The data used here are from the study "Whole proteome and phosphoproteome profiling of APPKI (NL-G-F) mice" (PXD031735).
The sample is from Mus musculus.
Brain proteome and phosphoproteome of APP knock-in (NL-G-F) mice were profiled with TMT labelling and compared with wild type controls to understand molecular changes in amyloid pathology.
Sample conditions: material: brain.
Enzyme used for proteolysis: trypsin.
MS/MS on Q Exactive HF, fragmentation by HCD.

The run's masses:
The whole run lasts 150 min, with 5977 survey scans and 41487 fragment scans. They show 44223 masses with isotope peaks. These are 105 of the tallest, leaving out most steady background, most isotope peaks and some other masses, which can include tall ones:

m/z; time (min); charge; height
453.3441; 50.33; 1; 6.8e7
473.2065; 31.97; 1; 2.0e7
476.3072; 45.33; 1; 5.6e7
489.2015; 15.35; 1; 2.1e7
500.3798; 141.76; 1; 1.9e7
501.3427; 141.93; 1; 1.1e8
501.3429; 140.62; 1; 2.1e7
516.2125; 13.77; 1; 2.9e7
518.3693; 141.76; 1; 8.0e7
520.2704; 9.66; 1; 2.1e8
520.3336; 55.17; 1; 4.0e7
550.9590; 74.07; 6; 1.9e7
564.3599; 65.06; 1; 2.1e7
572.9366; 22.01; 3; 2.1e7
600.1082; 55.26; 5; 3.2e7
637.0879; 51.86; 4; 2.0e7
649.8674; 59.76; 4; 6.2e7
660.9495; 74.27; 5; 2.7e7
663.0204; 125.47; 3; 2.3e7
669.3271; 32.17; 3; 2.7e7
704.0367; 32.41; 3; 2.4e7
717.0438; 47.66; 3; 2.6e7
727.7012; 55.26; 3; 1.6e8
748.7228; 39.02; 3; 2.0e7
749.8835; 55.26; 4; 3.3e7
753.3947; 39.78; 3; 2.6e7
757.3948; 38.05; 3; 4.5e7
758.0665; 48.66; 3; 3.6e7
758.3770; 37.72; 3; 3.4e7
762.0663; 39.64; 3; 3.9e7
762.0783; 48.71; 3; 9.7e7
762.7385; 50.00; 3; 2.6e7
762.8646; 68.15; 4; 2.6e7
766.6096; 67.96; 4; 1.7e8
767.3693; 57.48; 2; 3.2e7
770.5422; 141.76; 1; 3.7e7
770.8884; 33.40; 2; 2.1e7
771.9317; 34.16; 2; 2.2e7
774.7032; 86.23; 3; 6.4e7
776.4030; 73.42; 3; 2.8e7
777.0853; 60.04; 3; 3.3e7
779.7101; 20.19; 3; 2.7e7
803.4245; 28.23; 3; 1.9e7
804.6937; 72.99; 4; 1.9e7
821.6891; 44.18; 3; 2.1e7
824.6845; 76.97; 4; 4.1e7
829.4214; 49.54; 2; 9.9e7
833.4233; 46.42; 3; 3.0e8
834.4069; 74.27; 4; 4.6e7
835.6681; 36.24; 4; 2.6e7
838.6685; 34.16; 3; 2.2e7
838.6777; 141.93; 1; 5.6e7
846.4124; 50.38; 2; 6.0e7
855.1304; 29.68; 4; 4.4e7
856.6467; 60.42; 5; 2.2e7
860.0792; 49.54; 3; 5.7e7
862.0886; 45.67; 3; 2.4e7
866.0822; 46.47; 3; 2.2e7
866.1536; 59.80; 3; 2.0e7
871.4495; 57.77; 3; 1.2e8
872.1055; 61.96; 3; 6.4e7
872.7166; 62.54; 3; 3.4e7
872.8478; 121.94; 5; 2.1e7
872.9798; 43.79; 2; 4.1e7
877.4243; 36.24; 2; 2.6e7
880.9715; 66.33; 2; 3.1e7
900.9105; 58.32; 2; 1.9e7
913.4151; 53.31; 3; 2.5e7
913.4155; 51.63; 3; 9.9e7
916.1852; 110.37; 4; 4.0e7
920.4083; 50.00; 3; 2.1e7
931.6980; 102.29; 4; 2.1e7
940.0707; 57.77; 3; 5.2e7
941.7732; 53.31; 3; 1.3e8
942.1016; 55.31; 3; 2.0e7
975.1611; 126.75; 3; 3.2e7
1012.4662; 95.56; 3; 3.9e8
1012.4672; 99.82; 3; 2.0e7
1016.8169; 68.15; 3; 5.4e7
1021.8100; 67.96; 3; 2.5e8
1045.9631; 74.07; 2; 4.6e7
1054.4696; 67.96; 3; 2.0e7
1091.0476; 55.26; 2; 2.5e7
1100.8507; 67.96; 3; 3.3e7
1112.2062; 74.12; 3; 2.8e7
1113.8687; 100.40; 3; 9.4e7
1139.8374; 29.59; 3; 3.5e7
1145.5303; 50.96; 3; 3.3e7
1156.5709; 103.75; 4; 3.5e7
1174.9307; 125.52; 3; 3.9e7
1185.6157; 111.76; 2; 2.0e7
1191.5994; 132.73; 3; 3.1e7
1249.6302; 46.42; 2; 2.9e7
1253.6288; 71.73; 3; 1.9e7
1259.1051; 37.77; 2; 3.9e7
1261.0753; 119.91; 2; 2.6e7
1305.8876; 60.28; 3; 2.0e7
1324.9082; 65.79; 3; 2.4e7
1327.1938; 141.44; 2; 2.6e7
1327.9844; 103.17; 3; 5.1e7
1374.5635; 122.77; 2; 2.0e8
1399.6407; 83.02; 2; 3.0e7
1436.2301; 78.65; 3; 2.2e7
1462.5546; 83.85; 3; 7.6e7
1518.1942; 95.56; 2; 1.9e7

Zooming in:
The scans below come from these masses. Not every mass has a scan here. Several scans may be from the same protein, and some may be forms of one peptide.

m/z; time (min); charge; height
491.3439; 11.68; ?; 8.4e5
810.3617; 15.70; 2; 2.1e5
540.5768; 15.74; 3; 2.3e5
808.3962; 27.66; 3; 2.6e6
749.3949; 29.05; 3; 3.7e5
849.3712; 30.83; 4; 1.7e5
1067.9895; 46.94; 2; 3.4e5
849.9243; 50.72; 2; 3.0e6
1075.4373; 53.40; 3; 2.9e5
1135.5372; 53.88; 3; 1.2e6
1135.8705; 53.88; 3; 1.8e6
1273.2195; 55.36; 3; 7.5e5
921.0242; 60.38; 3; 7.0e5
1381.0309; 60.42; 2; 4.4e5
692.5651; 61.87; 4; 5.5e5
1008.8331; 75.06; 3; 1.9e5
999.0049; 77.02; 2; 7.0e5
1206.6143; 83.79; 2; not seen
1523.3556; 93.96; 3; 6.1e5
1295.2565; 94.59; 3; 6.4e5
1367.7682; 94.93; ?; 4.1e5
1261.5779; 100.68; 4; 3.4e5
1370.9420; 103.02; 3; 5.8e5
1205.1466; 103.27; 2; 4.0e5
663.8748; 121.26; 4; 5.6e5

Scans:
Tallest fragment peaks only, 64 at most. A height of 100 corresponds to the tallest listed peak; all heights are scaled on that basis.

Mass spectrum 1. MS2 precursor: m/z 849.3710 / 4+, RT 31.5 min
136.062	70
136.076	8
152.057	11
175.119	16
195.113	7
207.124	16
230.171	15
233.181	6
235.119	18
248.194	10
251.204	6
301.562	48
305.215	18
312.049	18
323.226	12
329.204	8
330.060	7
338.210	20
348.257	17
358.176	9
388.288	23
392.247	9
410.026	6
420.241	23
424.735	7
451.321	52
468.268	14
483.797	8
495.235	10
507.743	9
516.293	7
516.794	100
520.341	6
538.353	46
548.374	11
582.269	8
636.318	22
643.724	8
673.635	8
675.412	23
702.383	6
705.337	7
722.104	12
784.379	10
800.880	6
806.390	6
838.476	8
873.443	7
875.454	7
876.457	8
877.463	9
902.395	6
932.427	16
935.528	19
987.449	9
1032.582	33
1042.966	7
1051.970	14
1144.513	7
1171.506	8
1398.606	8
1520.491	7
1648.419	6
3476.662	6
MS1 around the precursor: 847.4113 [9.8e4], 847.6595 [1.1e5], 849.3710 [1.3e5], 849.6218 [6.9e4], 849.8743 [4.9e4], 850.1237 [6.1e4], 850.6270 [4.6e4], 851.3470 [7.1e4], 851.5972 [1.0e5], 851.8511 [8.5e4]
Ion assignments: y1+ = 451.321 | y2+ = 538.353 | y3+ = 675.412 | y3++ = 338.210 | y4+ = 838.476 | y5+ = 935.528 | y5++ = 468.268 | y6+ = 1032.582 | y6++ = 516.794 | y13++ = 932.427 | b1+ = 420.241 | b3+ = 636.318 | y2-H2O+ = 520.341 | y3-H2O++ = 329.204 | b4-H2O+ = 705.337 | b5-H2O+ = 806.390 | a1+ = 392.247 | int. PP = 195.113 | int. PH-CO = 207.124 | int. PH = 235.119 | int. PPY = 358.176 | int. PPYH = 495.235 | int. PPYHS = 582.269 | imm(Y) = 136.076 | intact tag = 305.215
Likeliest peptide: (tmtpro)-DTDSTGS(ph)PDRDGM(ox)PS(ph)PHEPPYHSK(tmtpro) (outside chance); alternatively (tmtpro)-DTDS(ph)TGSPDRDGM(ox)PS(ph)PHEPPYHSK(tmtpro) (outside chance); alternatively (tmtpro)-DTDST(ph)GSPDRDGM(ox)PS(ph)PHEPPYHSK(tmtpro) (outside chance); alternatively (tmtpro)-DTDS(ph)TGS(ph)PDRDGM(ox)PSPHEPPYHSK(tmtpro) (outside chance)

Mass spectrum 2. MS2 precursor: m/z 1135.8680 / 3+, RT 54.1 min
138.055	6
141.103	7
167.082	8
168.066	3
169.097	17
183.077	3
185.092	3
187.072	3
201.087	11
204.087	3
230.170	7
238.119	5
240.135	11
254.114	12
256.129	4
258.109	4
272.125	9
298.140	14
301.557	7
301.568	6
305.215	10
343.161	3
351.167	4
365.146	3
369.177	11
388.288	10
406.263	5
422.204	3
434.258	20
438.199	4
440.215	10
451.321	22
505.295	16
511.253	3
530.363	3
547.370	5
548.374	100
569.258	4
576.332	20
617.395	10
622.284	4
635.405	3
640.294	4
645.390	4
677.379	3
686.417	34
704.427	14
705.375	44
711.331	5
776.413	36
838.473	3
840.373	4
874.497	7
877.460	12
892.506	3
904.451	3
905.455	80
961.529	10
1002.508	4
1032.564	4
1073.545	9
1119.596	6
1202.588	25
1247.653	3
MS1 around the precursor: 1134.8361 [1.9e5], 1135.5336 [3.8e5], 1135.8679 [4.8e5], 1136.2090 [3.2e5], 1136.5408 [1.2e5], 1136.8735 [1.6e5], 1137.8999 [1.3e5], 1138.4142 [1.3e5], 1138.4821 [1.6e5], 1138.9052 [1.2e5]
Ion assignments: y1+ = 451.321 | y2+ = 548.374 | b1+ = 434.258 | b2+ = 505.295 | b3+ = 576.332 | b4+ = 705.375 | b5+ = 776.413 | b6+ = 905.455 | b7+ = 1002.508 | b8+ = 1073.545 | b9+ = 1202.588 | y2-H2O+ = 530.363 | y3-H3PO4+ = 617.395 | y4-H3PO4+ = 704.427 | y6-H3PO4+ = 892.506 | a1+ = 406.263 | a4+ = 677.379 | a6+ = 877.460 | int. PA-CO = 141.103 | int. PS-H2O = 167.082 | int. PA = 169.097 | int. AE-H2O = 183.077 | int. PS = 185.092 | int. EG = 187.072 | int. AE = 201.087 | int. SPA-H2O = 238.119 | int. PAA = 240.135 | int. AAE-H2O = 254.114 | int. SPA = 256.129 | int. AEG = 258.109 | int. AAE = 272.125 | int. AEP = 298.140 | int. AAEA = 343.161 | int. AEPA = 369.177 | int. PSSPA = 440.215 | int. PSSPAA = 511.253 | int. PAEPSS = 569.258 | intact tag = 305.215
Likeliest peptide: (tmtpro)-EAAEAEPAEPSSPAAEAEGASASSTSS(ph)PK(tmtpro) via the M+1 peak (uncertain); alternatively (tmtpro)-EAAEAEPAEPSSPAAEAEGASASSTS(ph)SPK(tmtpro) via the M+1 peak (uncertain)

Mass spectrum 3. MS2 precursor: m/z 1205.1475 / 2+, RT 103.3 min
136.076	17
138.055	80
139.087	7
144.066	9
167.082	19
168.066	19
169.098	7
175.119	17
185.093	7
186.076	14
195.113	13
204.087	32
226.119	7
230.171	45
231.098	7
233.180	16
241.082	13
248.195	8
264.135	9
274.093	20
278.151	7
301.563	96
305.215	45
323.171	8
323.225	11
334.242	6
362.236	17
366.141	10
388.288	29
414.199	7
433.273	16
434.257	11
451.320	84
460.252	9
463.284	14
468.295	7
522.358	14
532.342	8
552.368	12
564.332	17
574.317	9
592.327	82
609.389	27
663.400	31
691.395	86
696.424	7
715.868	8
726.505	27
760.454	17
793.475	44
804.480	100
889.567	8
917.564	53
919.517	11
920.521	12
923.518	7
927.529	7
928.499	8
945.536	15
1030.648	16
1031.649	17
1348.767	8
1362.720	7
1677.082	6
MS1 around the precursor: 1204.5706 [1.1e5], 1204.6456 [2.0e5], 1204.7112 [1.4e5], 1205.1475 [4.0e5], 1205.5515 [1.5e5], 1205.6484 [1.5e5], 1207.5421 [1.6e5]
Ion assignments: y1+ = 451.320 | y2+ = 552.368 | y3+ = 609.389 | y4+ = 696.424 | y5+ = 793.475 | b1+ = 362.236 | b2+ = 463.284 | b3+ = 592.327 | b4+ = 691.395 | b5+ = 804.480 | b6+ = 917.564 | b7+ = 1030.648 | b3-H2O+ = 574.317 | a1+ = 334.242 | a3+ = 564.332 | a4+ = 663.400 | a6+ = 889.567 | int. PS-H2O = 167.082 | int. PS = 185.093 | int. TE = 231.098 | intact tag = 305.215 | b7+ iso1 = 1031.649
Likeliest peptide: (tmtpro)-GTEVIIITTDTS(ph)PSGTK(tmtpro) via the M+1 peak (outside chance); alternatively (tmtpro)-GTEVIIIT(ph)TDTSPSGTK(tmtpro) via the M+1 peak (outside chance); alternatively (tmtpro)-GTEVIIITT(ph)DTSPSGTK(tmtpro) via the M+1 peak (outside chance); alternatively (tmtpro)-GTEVIIITTDT(ph)SPSGTK(tmtpro) via the M+1 peak (outside chance)

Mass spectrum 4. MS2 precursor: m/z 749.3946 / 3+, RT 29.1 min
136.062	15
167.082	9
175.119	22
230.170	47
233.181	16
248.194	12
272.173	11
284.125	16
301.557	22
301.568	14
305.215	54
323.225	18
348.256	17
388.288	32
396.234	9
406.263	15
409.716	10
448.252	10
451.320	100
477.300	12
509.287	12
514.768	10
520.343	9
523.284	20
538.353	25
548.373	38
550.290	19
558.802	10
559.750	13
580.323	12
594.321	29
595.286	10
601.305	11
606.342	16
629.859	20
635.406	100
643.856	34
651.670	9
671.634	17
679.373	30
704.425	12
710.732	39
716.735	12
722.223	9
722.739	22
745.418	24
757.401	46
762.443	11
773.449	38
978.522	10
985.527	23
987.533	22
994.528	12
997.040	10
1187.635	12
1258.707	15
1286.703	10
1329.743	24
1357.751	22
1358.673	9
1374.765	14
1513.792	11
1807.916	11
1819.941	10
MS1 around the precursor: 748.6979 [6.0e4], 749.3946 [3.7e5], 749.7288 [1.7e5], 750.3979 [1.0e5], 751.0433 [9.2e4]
Ion assignments: y1+ = 451.320 | y2+ = 538.353 | y3+ = 635.406 | b1+ = 406.263 | b2+ = 477.300 | b3+ = 606.342 | b4+ = 762.443 | b7++ = 523.284 | b8++ = 558.802 | b9+ = 1187.635 | b9++ = 594.321 | b10+ = 1286.703 | b10++ = 643.856 | b11+ = 1357.751 | b11++ = 679.373 | y2-H2O+ = 520.343 | y4-H3PO4+ = 704.425 | y5-H3PO4++ = 396.234 | b4-NH3+ = 745.418 | b7-NH3++ = 514.768 | b8-NH3++ = 550.290 | b13-H3PO4+ = 1513.792 | b13-H3PO4++ = 757.401 | a10+ = 1258.707 | a11+ = 1329.743 | prec-H3PO4+++ = 716.735 | int. PGE = 284.125 | intact tag = 305.215
Likeliest peptide: (tmtpro)-TAERPGEAAVASS(ph)PSK(tmtpro) (secure)

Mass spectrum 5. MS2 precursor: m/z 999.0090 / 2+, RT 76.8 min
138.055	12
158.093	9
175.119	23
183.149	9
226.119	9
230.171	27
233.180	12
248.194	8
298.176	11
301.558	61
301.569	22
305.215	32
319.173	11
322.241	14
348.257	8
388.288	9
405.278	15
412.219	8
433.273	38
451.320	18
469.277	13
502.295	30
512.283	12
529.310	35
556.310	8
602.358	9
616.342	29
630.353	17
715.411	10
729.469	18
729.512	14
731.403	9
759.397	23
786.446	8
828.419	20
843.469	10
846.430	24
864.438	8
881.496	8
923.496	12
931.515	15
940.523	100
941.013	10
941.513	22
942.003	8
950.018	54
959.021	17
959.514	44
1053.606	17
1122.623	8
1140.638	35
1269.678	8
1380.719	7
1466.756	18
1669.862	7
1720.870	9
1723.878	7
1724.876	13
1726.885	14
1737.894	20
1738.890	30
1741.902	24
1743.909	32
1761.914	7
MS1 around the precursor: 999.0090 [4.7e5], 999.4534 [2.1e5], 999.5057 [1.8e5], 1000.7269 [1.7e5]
Ion assignments: y1+ = 175.119 | y3+ = 319.173 | y5+ = 529.310 | y6+ = 616.342 | y7+ = 715.411 | y8+ = 786.446 | y9+ = 843.469 | y10+ = 940.523 | y11+ = 1053.606 | y12+ = 1140.638 | y13+ = 1269.678 | b1+ = 433.273 | y1-NH3+ = 158.093 | y5-NH3+ = 512.283 | y10-NH3+ = 923.496 | y12-H2O+ = 1122.623 | y14-NH3+ = 1380.719 | y15-H3PO4+ = 1466.756 | b2-H3PO4+ = 502.295 | b3-H3PO4+ = 630.353 | b4-H3PO4+ = 759.397 | b5-H3PO4+ = 846.430 | b6-H3PO4+ = 959.514 | a1+ = 405.278 | prec-H3PO4++ = 950.018 | int. PGA = 226.119 | int. SLP = 298.176 | int. PGAVS = 412.219 | intact tag = 305.215
Likeliest peptide: (tmtpro)-QS(ph)QESLPGAVSPLSGR (secure)

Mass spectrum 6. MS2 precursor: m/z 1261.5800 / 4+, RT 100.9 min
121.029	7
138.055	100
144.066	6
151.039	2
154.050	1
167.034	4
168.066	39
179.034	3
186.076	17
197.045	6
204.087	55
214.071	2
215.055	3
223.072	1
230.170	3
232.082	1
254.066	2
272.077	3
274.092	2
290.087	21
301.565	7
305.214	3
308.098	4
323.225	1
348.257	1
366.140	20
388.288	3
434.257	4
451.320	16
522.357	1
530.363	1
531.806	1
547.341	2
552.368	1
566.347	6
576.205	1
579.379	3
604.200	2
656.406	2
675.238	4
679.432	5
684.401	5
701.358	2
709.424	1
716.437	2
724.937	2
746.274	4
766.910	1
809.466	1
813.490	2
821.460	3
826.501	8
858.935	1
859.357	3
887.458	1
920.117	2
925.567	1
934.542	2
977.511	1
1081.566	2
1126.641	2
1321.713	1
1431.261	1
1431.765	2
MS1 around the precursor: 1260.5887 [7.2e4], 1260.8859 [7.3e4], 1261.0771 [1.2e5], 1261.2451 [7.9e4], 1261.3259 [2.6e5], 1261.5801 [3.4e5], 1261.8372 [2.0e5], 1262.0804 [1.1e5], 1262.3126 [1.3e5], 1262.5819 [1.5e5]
Ion assignments: nothing assigned
Likeliest peptide: no peptide assigned

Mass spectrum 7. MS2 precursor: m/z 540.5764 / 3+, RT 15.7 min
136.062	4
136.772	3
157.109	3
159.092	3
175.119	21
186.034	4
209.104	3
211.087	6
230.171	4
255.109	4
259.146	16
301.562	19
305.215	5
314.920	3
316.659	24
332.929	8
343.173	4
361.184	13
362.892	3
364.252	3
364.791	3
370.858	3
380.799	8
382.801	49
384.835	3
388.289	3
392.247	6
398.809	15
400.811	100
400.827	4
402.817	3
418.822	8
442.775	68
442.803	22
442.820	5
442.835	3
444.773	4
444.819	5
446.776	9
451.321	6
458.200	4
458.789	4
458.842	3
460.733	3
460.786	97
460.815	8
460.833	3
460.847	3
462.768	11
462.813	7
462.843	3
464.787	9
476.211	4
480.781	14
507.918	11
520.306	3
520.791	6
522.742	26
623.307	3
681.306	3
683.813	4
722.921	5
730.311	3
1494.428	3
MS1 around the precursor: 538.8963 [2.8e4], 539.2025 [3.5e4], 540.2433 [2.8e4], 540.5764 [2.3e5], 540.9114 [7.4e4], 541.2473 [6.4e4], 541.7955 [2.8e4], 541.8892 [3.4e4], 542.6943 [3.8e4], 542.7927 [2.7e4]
Ion assignments: y1+ = 175.119 | y3+ = 361.184 | y4++ = 259.146 | y5++ = 316.659 | b1+ = 392.247 | b2+ = 520.306 | y1-H2O+ = 157.109 | y3-H2O+ = 343.173 | y6-NH3+ = 730.311 | a1+ = 364.252 | prec-H3PO4+++ = 507.918 | imm(W) = 159.092 | intact tag = 305.215
Likeliest peptide: (tmtpro)-SQS(ph)WDDRGER (secure)

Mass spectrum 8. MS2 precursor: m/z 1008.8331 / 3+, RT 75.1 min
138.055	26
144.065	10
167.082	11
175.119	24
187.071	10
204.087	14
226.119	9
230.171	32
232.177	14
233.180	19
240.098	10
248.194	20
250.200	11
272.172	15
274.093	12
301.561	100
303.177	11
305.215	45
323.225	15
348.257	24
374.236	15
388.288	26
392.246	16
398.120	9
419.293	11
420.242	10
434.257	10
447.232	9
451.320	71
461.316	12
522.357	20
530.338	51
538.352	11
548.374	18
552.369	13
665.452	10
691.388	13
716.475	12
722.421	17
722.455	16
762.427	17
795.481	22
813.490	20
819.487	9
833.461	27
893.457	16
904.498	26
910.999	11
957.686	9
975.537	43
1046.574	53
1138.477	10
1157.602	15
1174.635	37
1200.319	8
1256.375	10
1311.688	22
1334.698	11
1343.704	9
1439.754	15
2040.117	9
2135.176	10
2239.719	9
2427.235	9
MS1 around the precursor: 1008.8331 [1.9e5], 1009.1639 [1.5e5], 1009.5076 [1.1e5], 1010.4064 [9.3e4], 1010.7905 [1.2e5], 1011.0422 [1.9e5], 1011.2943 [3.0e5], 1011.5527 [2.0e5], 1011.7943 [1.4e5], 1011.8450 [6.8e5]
Ion assignments: y1+ = 175.119 | y2+ = 303.177 | y5+ = 691.388 | y6+ = 762.427 | y7+ = 833.461 | y8+ = 904.498 | y9+ = 975.537 | y10+ = 1046.574 | y11+ = 1174.635 | y12+ = 1311.688 | y13+ = 1439.754 | b1+ = 461.316 | y11-NH3+ = 1157.602 | b2-H3PO4+ = 530.338 | b5-H3PO4+ = 893.457 | b5-H3PO4++ = 447.232 | intact tag = 305.215
Likeliest peptide: (tmtpro)-RS(ph)PVS(ph)PQLQQQHQAAAAAFLQQR (secure)

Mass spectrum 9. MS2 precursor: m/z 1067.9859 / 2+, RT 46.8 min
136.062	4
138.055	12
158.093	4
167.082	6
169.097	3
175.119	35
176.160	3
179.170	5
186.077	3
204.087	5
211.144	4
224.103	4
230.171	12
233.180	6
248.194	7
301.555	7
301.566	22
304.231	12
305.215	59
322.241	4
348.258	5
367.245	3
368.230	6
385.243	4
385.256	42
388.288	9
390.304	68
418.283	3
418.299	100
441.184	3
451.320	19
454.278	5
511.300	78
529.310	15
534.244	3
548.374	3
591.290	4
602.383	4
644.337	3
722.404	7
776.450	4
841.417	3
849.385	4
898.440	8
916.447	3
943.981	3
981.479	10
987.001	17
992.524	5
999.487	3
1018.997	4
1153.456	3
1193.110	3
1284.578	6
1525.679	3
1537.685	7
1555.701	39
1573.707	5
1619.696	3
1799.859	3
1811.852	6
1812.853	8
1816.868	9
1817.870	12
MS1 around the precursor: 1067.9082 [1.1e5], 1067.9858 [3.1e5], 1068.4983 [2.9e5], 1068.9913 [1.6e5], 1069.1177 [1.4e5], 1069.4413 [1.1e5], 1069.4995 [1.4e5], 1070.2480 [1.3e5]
Ion assignments: y1+ = 175.119 | y3+ = 385.256 | b1+ = 418.299 | b3+ = 602.383 | b5+ = 776.450 | b7+ = 992.524 | y1-NH3+ = 158.093 | y3-H2O+ = 367.245 | y3-NH3+ = 368.230 | y4-H3PO4+ = 454.278 | y4-H2O+ = 534.244 | y5-H3PO4+ = 511.300 | y8-H3PO4+ = 841.417 | y9-H3PO4+ = 898.440 | y16-H3PO4+ = 1619.696 | a1+ = 390.304 | prec-H3PO4++ = 1018.997 | int. PL = 211.144 | intact tag = 305.215
Likeliest peptide: (tmtpro)-LPSSSSEM(ox)GSQDGS(ph)PLR (favoured); alternatively (tmtpro)-LPSSSSEM(ox)GS(ph)QDGSPLR (outside chance)

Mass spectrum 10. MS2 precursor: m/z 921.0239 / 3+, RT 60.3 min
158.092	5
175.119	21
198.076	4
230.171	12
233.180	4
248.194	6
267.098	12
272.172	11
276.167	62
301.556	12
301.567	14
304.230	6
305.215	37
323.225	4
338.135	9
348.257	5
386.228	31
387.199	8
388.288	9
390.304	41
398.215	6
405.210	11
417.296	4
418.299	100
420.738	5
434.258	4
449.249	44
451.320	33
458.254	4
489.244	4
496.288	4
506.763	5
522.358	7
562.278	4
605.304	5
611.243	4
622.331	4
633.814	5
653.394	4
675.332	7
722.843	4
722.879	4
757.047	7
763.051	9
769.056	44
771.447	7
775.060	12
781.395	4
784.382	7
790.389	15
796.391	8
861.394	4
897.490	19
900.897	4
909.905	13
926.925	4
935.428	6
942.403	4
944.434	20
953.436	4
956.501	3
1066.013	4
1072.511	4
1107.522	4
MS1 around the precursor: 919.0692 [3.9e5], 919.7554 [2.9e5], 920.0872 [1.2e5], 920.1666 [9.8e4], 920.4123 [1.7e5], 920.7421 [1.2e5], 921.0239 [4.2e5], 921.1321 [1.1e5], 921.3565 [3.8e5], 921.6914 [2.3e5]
Ion assignments: y1+ = 175.119 | y2+ = 276.167 | y3+ = 405.210 | y6+ = 771.447 | y6++ = 386.228 | b1+ = 418.299 | y1-NH3+ = 158.092 | y3-H2O+ = 387.199 | y7-H3PO4++ = 420.738 | y8-H3PO4+ = 897.490 | y8-H3PO4++ = 449.249 | y9-H3PO4++ = 506.763 | a1+ = 390.304 | int. PLRE = 496.288 | intact tag = 305.215
Likeliest peptide: (tmtpro)-LPS(ph)SS(ph)S(ph)EM(ox)GSQDGS(ph)PLRETR (outside chance); alternatively (tmtpro)-LPS(ph)S(ph)SS(ph)EM(ox)GSQDGS(ph)PLRETR (outside chance); alternatively (tmtpro)-LPS(ph)SSS(ph)EM(ox)GS(ph)QDGS(ph)PLRETR (outside chance); alternatively (tmtpro)-LPS(ph)S(ph)S(ph)SEM(ox)GSQDGS(ph)PLRETR (outside chance)

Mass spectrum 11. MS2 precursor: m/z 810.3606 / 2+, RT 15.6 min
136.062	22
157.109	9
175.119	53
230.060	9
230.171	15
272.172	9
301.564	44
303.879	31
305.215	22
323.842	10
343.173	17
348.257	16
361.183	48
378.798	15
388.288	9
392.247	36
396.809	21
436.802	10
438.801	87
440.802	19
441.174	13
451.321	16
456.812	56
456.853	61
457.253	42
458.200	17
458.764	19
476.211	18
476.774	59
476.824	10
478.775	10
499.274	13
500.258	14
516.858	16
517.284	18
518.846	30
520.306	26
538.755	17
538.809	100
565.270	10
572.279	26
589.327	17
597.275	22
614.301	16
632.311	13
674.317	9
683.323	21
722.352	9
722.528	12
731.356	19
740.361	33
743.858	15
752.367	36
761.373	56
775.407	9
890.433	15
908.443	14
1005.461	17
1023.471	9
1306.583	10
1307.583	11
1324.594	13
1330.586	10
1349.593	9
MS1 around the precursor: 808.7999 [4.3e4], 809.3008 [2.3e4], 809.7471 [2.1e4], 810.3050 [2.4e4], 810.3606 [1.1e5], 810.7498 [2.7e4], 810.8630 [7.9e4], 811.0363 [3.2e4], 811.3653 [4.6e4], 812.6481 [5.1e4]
Same neutral mass as scan 7, in a different charge state and at about the same time. Recurring here: scan 7's b1+, b2+, y1+ and y3+.
Ion assignments: y1+ = 175.119 | y3+ = 361.183 | y4+ = 517.284 | y5+ = 632.311 | b1+ = 392.247 | b2+ = 520.306 | y1-H2O+ = 157.109 | y3-H2O+ = 343.173 | y4-H2O+ = 499.274 | y4-NH3+ = 500.258 | y5-H2O+ = 614.301 | b3-H3PO4+ = 589.327 | b4-H3PO4+ = 775.407 | b5-H3PO4+ = 890.433 | b6-H3PO4+ = 1005.461 | b9-H3PO4++ = 674.317 | prec-H3PO4++ = 761.373 | int. DRGE = 458.200 | intact tag = 305.215
Likeliest peptide: (tmtpro)-SQS(ph)WDDRGER (secure)

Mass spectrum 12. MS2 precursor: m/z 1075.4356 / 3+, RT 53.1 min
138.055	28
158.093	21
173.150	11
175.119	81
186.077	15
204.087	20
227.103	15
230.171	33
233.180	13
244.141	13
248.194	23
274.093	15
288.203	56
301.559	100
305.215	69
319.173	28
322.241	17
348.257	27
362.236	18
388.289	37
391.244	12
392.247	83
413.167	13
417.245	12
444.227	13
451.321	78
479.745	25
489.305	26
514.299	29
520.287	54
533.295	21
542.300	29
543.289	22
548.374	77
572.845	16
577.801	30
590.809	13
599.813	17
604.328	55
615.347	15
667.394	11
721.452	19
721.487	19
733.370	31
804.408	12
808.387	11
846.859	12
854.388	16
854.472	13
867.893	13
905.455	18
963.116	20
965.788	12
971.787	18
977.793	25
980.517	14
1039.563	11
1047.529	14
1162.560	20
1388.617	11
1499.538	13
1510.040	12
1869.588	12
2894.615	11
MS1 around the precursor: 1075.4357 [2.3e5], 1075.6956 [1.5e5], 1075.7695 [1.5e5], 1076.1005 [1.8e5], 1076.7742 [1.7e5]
Ion assignments: y1+ = 175.119 | y3+ = 417.245 | b1+ = 392.247 | b2+ = 489.305 | b3+ = 604.328 | b4+ = 733.370 | b5+ = 804.408 | b6+ = 905.455 | b8+ = 1047.529 | b9+ = 1162.560 | y1-NH3+ = 158.093 | int. PDEA = 413.167 | intact tag = 305.215
Likeliest peptide: (tmtpro)-SPDEATAADQESEDDLS(ph)AS(ph)RTS(ph)LER (outside chance); alternatively (tmtpro)-SPDEATAADQES(ph)EDDLSAS(ph)RTS(ph)LER (outside chance); alternatively (tmtpro)-SPDEATAADQESEDDLSAS(ph)RT(ph)S(ph)LER (outside chance); alternatively (tmtpro)-SPDEATAADQES(ph)EDDLS(ph)ASRTS(ph)LER (outside chance)

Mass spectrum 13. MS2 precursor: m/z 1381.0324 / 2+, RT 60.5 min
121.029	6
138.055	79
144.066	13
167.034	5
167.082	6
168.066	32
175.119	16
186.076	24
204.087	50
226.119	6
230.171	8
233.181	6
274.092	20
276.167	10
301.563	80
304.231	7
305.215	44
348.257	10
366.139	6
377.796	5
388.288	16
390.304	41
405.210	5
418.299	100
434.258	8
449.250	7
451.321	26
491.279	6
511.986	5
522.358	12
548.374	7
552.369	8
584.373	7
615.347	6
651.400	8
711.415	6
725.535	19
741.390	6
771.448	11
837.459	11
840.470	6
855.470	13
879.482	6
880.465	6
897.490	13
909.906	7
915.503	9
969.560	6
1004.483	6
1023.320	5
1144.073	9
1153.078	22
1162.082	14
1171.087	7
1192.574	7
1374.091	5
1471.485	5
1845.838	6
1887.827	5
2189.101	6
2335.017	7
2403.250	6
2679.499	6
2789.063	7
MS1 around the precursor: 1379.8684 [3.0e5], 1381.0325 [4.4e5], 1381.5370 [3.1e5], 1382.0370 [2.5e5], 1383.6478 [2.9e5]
Ion assignments: y1+ = 175.119 | y2+ = 276.167 | y3+ = 405.210 | y6+ = 771.448 | b1+ = 418.299 | y7-H3PO4+ = 840.470 | y8-H3PO4+ = 897.490 | b3-H3PO4+ = 584.373 | a1+ = 390.304 | intact tag = 305.215
Likeliest peptide: (tmtpro)-LPS(ph)S(ph)SS(ph)EM(ox)GSQDGS(ph)PLRETR (outside chance); alternatively (tmtpro)-LPS(ph)SS(ph)S(ph)EM(ox)GSQDGS(ph)PLRETR (outside chance); alternatively (tmtpro)-LPS(ph)S(ph)S(ph)SEM(ox)GSQDGS(ph)PLRETR (outside chance); alternatively (tmtpro)-LPS(ph)SSS(ph)EM(ox)GS(ph)QDGS(ph)PLRETR (outside chance)

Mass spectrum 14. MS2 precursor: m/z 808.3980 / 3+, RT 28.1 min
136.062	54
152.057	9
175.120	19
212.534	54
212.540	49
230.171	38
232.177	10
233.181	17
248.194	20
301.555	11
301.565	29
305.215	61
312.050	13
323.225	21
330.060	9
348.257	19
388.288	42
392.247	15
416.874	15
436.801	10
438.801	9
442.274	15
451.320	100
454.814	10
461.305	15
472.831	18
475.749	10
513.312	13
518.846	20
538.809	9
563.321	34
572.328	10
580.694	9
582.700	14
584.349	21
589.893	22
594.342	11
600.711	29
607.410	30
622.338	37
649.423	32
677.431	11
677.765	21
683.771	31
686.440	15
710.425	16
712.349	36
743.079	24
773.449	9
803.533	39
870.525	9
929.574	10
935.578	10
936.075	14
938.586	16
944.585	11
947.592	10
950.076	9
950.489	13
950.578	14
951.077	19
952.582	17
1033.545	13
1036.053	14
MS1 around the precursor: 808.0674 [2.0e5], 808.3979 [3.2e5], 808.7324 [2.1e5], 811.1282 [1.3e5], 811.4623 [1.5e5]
Ion assignments: y1+ = 451.320 | y3+ = 607.410 | y5+ = 803.533 | b1+ = 392.247 | b3+ = 622.338 | a3+ = 594.342 | intact tag = 305.215
Likeliest peptide: (tmtpro)-STEPS(ph)HSRDAS(ph)PVGVK(tmtpro) via the M+1 peak (outside chance); alternatively (tmtpro)-STEPSHS(ph)RDAS(ph)PVGVK(tmtpro) via the M+1 peak (outside chance); alternatively (tmtpro)-STEPS(ph)HS(ph)RDASPVGVK(tmtpro) via the M+1 peak (outside chance)

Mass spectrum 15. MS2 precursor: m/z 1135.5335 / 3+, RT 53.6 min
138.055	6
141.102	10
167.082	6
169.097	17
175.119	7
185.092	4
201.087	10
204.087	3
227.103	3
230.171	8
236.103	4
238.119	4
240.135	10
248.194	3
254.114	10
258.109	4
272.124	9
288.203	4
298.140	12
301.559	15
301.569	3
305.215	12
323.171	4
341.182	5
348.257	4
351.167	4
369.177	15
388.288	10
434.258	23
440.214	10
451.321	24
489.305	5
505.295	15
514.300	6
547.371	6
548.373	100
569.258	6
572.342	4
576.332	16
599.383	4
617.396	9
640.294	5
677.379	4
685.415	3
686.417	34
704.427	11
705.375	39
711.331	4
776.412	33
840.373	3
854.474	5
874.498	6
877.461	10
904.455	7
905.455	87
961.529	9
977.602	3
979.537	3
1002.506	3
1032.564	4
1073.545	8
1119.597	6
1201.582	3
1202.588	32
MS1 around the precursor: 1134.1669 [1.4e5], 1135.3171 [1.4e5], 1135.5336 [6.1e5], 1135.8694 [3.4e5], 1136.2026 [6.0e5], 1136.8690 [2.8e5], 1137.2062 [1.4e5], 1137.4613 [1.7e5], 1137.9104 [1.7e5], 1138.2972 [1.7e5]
Ion assignments: y1+ = 451.321 | y2+ = 548.373 | b1+ = 434.258 | b2+ = 505.295 | b3+ = 576.332 | b4+ = 705.375 | b5+ = 776.412 | b6+ = 905.455 | b7+ = 1002.506 | b8+ = 1073.545 | b9+ = 1202.588 | y3-H3PO4+ = 617.396 | y4-H3PO4+ = 704.427 | y7-H3PO4+ = 979.537 | y23-H3PO4++ = 1201.582 | a4+ = 677.379 | a6+ = 877.461 | int. PA-CO = 141.102 | int. PS-H2O = 167.082 | int. PA = 169.097 | int. PS = 185.092 | int. AE = 201.087 | int. EP = 227.103 | int. PAA = 240.135 | int. AAE-H2O = 254.114 | int. AEG = 258.109 | int. AAE = 272.124 | int. AEP = 298.140 | int. AEPA = 369.177 | int. PSSPA = 440.214 | int. PAEPSS = 569.258 | intact tag = 305.215
Likeliest peptide: (tmtpro)-EAAEAEPAEPSSPAAEAEGASASSTSS(ph)PK(tmtpro) (probable)

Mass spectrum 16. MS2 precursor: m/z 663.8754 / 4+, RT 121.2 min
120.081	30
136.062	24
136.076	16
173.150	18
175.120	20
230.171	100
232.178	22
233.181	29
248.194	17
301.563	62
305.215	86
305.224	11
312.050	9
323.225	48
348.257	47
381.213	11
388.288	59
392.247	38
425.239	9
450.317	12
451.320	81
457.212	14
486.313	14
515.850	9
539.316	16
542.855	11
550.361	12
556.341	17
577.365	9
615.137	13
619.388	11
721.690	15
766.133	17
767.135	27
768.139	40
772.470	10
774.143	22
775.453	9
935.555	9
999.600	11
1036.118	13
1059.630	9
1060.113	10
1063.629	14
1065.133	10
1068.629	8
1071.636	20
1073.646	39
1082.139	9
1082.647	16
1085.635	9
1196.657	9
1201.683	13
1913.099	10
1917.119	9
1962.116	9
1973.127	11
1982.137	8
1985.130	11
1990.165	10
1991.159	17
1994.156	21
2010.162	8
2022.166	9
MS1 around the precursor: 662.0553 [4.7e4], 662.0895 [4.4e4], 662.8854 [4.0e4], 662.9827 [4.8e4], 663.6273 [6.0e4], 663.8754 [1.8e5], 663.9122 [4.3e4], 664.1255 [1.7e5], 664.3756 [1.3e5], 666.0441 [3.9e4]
Ion assignments: y1+ = 451.320 | y3++ = 515.850 | b1+ = 392.247 | b2+ = 539.316 | b3++ = 486.313 | b4++ = 542.855 | y4-H3PO4++ = 550.361 | y10-H3PO4++ = 1082.139 | b5-H3PO4++ = 577.365 | imm(F) = 120.081 | intact tag = 305.215 | y10-H3PO4++ iso1 = 1082.647
Likeliest peptide: (tmtpro)-SFK(tmtpro)LS(ph)GFS(ph)FK(tmtpro)K(tmtpro) (secure)

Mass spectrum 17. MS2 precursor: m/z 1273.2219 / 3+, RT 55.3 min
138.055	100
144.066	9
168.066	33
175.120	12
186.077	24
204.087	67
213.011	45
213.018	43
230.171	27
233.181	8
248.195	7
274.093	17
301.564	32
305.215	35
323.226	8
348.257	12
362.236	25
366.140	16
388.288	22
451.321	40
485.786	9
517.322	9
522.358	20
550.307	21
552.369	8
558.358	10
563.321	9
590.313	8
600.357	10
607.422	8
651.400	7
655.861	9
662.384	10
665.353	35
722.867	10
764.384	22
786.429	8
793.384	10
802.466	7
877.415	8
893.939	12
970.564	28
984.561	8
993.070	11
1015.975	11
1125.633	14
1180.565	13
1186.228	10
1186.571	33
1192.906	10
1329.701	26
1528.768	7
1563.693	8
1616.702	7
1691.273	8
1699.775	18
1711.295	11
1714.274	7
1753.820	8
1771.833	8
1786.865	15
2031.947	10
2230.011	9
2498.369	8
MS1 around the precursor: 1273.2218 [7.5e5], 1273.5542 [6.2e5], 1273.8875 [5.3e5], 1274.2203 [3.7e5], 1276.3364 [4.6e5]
Ion assignments: y1+ = 451.321 | y2+ = 522.358 | y3+ = 651.400 | y5+ = 970.564 | y5++ = 485.786 | y6++ = 550.307 | y8+ = 1329.701 | y8++ = 665.353 | y9++ = 722.867 | b1+ = 362.236 | y10-H3PO4++ = 764.384 | y12-H3PO4+ = 1771.833 | b3-CH4SO+ = 558.358 | b9-CH4SO+ = 1125.633 | intact tag = 305.215
Likeliest peptide: (tmtpro)-GLM(ox)AGGRPEGQY(ph)SEDEDT(ph)DTEEYREAK(tmtpro) (uncertain); alternatively (tmtpro)-GLM(ox)AGGRPEGQYS(ph)EDEDT(ph)DTEEYREAK(tmtpro) (uncertain)

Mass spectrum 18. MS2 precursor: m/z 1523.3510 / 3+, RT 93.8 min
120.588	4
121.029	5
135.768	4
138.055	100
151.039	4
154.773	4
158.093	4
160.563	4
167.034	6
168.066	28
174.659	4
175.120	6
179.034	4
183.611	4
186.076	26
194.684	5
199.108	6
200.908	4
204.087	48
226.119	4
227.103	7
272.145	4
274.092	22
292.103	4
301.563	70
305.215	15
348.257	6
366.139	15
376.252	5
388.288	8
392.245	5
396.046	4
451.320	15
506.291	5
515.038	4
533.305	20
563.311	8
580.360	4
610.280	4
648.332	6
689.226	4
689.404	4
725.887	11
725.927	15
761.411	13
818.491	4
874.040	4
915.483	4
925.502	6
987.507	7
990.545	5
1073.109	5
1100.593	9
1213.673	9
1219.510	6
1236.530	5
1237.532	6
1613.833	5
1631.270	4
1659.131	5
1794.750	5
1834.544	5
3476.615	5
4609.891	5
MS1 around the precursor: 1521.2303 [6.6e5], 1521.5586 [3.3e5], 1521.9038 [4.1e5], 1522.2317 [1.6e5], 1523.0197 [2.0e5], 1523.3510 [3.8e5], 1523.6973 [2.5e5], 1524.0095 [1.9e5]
Ion assignments: y1+ = 175.120 | y5+ = 533.305 | y6+ = 648.332 | y11+ = 1236.530 | y17+ = 1794.750 | b1+ = 392.245 | b2+ = 506.291 | b3+ = 563.311 | b5+ = 761.411 | b7+ = 987.507 | b8+ = 1100.593 | b9+ = 1213.673 | y1-NH3+ = 158.093 | y11-NH3+ = 1219.510 | intact tag = 305.215 | y11+ iso1 = 1237.532
Likeliest peptide: (tmtpro)-SNGPTPELLAS(ph)S(ph)PPDN(deam)K(tmtpro)SPDEATAADQESEDDLSASR (outside chance); alternatively (tmtpro)-SNGPTPELLASS(ph)PPDNK(tmtpro)S(ph)PDEATAADQESEDDLSASR via the M+1 peak (outside chance); alternatively (tmtpro)-SNGPTPELLAS(ph)SPPDNK(tmtpro)S(ph)PDEATAADQESEDDLSASR via the M+1 peak (outside chance); alternatively (tmtpro)-SNGPTPELLAS(ph)S(ph)PPDNK(tmtpro)SPDEATAADQESEDDLSASR via the M+1 peak (outside chance)

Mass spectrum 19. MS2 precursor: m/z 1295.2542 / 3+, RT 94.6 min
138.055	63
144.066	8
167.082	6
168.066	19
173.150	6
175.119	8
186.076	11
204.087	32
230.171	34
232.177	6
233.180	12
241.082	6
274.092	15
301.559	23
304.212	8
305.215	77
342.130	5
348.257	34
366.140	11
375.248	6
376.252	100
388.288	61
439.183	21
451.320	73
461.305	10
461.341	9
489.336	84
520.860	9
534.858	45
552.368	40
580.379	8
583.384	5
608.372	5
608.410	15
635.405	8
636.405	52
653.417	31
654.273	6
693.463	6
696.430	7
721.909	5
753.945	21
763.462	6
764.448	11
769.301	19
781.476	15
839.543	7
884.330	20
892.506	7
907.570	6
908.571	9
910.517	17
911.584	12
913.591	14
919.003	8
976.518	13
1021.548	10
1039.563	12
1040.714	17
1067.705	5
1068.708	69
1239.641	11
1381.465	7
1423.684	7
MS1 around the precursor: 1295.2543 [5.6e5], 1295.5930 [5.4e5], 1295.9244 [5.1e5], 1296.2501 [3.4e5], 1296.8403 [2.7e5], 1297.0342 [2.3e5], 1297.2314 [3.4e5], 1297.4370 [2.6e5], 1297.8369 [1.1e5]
Ion assignments: y1+ = 451.320 | y2+ = 552.368 | y3+ = 653.417 | y4+ = 781.476 | y5+ = 910.517 | y6+ = 1039.563 | y8+ = 1239.641 | b1+ = 376.252 | b2+ = 489.336 | b3+ = 636.405 | b4+ = 1068.708 | b4++ = 534.858 | b5++ = 583.384 | b7++ = 696.430 | b8++ = 753.945 | b11++ = 919.003 | b12++ = 976.518 | y3-H2O+ = 635.405 | y4-H2O+ = 763.462 | y4-NH3+ = 764.448 | y5-H2O+ = 892.506 | y6-H2O+ = 1021.548 | y10-H3PO4+ = 1423.684 | a1+ = 348.257 | a2+ = 461.341 | a3+ = 608.410 | a4+ = 1040.714 | int. PED = 342.130 | int. PPED = 439.183 | int. FK(tmtpro) = 580.379 | int. PPEDSQ = 654.273 | int. LFK(tmtpro) = 693.463 | intact tag = 305.215
Likeliest peptide: (tmtpro)-ALFK(tmtpro)PPEDSQDDES(ph)DS(ph)DAEEEQTTK(tmtpro) (secure)

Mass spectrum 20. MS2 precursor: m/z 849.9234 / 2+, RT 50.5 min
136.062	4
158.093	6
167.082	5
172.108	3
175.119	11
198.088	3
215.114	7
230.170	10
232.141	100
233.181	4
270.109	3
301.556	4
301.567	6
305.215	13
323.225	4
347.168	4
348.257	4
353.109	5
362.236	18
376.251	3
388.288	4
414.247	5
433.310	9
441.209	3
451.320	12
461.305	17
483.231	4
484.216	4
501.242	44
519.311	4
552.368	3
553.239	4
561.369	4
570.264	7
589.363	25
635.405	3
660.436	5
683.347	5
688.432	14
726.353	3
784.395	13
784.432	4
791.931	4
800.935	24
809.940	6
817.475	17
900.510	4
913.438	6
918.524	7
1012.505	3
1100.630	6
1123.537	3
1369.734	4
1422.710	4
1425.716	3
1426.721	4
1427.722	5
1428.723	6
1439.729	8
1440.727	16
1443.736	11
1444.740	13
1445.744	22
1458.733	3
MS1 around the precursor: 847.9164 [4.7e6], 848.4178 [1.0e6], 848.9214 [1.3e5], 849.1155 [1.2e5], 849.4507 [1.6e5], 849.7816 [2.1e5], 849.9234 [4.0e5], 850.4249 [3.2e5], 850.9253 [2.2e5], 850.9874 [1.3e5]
Ion assignments: y1+ = 175.119 | y2+ = 232.141 | y3+ = 347.168 | y5+ = 501.242 | b1+ = 362.236 | b2+ = 461.305 | b3+ = 589.363 | b4+ = 688.432 | b5+ = 817.475 | b6+ = 918.524 | y1-NH3+ = 158.093 | y2-NH3+ = 215.114 | y5-H2O+ = 483.231 | y5-NH3+ = 484.216 | y6-H3PO4+ = 570.264 | y7-H3PO4+ = 683.347 | y8-H3PO4+ = 784.395 | y9-H3PO4+ = 913.438 | y10-H3PO4+ = 1012.505 | b6-H2O+ = 900.510 | b8-H3PO4+ = 1100.630 | b11-H3PO4+ = 1369.734 | a2+ = 433.310 | a3+ = 561.369 | a4+ = 660.436 | prec-H3PO4++ = 800.935 | int. PGD = 270.109 | intact tag = 305.215
Likeliest peptide: (tmtpro)-GVQVETIS(ph)PGDGR (secure)

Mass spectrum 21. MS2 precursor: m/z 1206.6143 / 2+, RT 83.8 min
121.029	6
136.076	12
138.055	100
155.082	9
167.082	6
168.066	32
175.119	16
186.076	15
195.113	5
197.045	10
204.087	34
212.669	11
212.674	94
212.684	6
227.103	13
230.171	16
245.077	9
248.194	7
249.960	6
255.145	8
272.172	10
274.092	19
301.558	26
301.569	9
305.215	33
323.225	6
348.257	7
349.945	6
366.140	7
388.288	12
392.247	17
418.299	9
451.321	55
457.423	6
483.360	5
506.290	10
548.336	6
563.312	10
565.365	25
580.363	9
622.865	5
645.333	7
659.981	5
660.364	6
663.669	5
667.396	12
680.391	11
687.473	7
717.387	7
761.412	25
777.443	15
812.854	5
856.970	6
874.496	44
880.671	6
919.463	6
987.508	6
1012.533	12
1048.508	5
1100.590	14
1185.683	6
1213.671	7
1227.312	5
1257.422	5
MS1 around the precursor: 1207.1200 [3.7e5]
Ion assignments: y1+ = 451.321 | y2+ = 565.365 | y3+ = 680.391 | y4+ = 777.443 | y5+ = 874.496 | b1+ = 392.247 | b2+ = 506.290 | b3+ = 563.312 | b4+ = 660.364 | b5+ = 761.412 | b7+ = 987.508 | b8+ = 1100.590 | b9+ = 1213.671 | y2-NH3+ = 548.336 | a9+ = 1185.683 | intact tag = 305.215
Likeliest peptide: (tmtpro)-SNGPTPELLASS(ph)PPDNK(tmtpro) (favoured); alternatively (tmtpro)-SNGPTPELLAS(ph)SPPDNK(tmtpro) (outside chance)

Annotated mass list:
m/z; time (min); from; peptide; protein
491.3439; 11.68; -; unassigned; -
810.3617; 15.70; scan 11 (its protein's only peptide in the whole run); (tmtpro)-SQS(ph)WDDRGER; Gigyf1 (rests on one peptide)
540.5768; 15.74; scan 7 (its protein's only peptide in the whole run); (tmtpro)-SQS(ph)WDDRGER; Gigyf1 (rests on one peptide)
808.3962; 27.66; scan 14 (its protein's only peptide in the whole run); (tmtpro)-STEPS(ph)HSRDAS(ph)PVGVK(tmtpro) via the M+1 peak (only a guess); Cacng2, if the peptide is right (rests on one peptide)
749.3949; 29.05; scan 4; (tmtpro)-TAERPGEAAVASS(ph)PSK(tmtpro); Marcks
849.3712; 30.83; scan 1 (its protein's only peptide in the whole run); (tmtpro)-DTDSTGS(ph)PDRDGM(ox)PS(ph)PHEPPYHSK(tmtpro) (site uncertain); Sgip1 (rests on one peptide)
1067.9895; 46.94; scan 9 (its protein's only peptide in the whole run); (tmtpro)-LPSSSSEM(ox)GSQDGS(ph)PLR (site uncertain); Ggt7 (rests on one peptide)
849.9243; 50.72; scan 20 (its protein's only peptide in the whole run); (tmtpro)-GVQVETIS(ph)PGDGR; Fkbp1a (rests on one peptide)
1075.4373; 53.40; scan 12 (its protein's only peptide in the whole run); (tmtpro)-SPDEATAADQESEDDLS(ph)AS(ph)RTS(ph)LER (only a guess); Farp1, if the peptide is right (rests on one peptide)
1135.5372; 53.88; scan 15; (tmtpro)-EAAEAEPAEPSSPAAEAEGASASSTSS(ph)PK(tmtpro); Marcks
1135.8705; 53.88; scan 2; (tmtpro)-EAAEAEPAEPSSPAAEAEGASASSTSS(ph)PK(tmtpro) via the M+1 peak (site uncertain); Marcks
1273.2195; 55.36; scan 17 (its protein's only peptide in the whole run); (tmtpro)-GLM(ox)AGGRPEGQY(ph)SEDEDT(ph)DTEEYREAK(tmtpro) (site uncertain); Ric8a (rests on one peptide)
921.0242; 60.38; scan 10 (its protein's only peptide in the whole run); (tmtpro)-LPS(ph)SS(ph)S(ph)EM(ox)GSQDGS(ph)PLRETR (only a guess); Ggt7, if the peptide is right (rests on one peptide)
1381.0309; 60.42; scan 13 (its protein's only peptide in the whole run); (tmtpro)-LPS(ph)S(ph)SS(ph)EM(ox)GSQDGS(ph)PLRETR (only a guess); Ggt7, if the peptide is right (rests on one peptide)
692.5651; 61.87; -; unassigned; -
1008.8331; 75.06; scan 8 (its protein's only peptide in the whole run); (tmtpro)-RS(ph)PVS(ph)PQLQQQHQAAAAAFLQQR; Cpeb2 (rests on one peptide)
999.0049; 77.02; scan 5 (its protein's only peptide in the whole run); (tmtpro)-QS(ph)QESLPGAVSPLSGR; Ankrd34a (rests on one peptide)
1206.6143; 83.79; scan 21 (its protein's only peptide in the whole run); (tmtpro)-SNGPTPELLASS(ph)PPDNK(tmtpro) (site uncertain); Farp1 (rests on one peptide)
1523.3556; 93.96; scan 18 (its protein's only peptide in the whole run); (tmtpro)-SNGPTPELLAS(ph)S(ph)PPDN(deam)K(tmtpro)SPDEATAADQESEDDLSASR (modification uncertain); Farp1 (rests on one peptide)
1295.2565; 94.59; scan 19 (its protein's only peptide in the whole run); (tmtpro)-ALFK(tmtpro)PPEDSQDDES(ph)DS(ph)DAEEEQTTK(tmtpro); Thoc5 (rests on one peptide)
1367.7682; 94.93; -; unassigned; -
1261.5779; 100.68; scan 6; unassigned; -
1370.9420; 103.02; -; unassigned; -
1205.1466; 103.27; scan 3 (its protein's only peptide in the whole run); (tmtpro)-GTEVIIITTDTS(ph)PSGTK(tmtpro) via the M+1 peak (site uncertain); Ankrd34a (rests on one peptide)
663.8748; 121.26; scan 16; (tmtpro)-SFK(tmtpro)LS(ph)GFS(ph)FK(tmtpro)K(tmtpro); Marcks

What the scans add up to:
- Scans 2, 4, 15 and 16: 3 peptides of Myristoylated alanine-rich C-kinase substrate (Marcks, P26645). These scans cover residues 15-30, 102-130 and 156-166 of its 309 residues.
- Scans 3 and 5: 2 peptides of Ankyrin repeat domain 34A (Ankrd34a, B2RW11). These scans cover residues 138-154 and 381-396 of its 495 residues.
- Scans 18 and 21: 2 peptides of FERM, ARHGEF and pleckstrin domain-containing protein 1 (Farp1, F8VPU2). These scans cover residues 864-900 of its 1048 residues. Scan 12 may belong here too.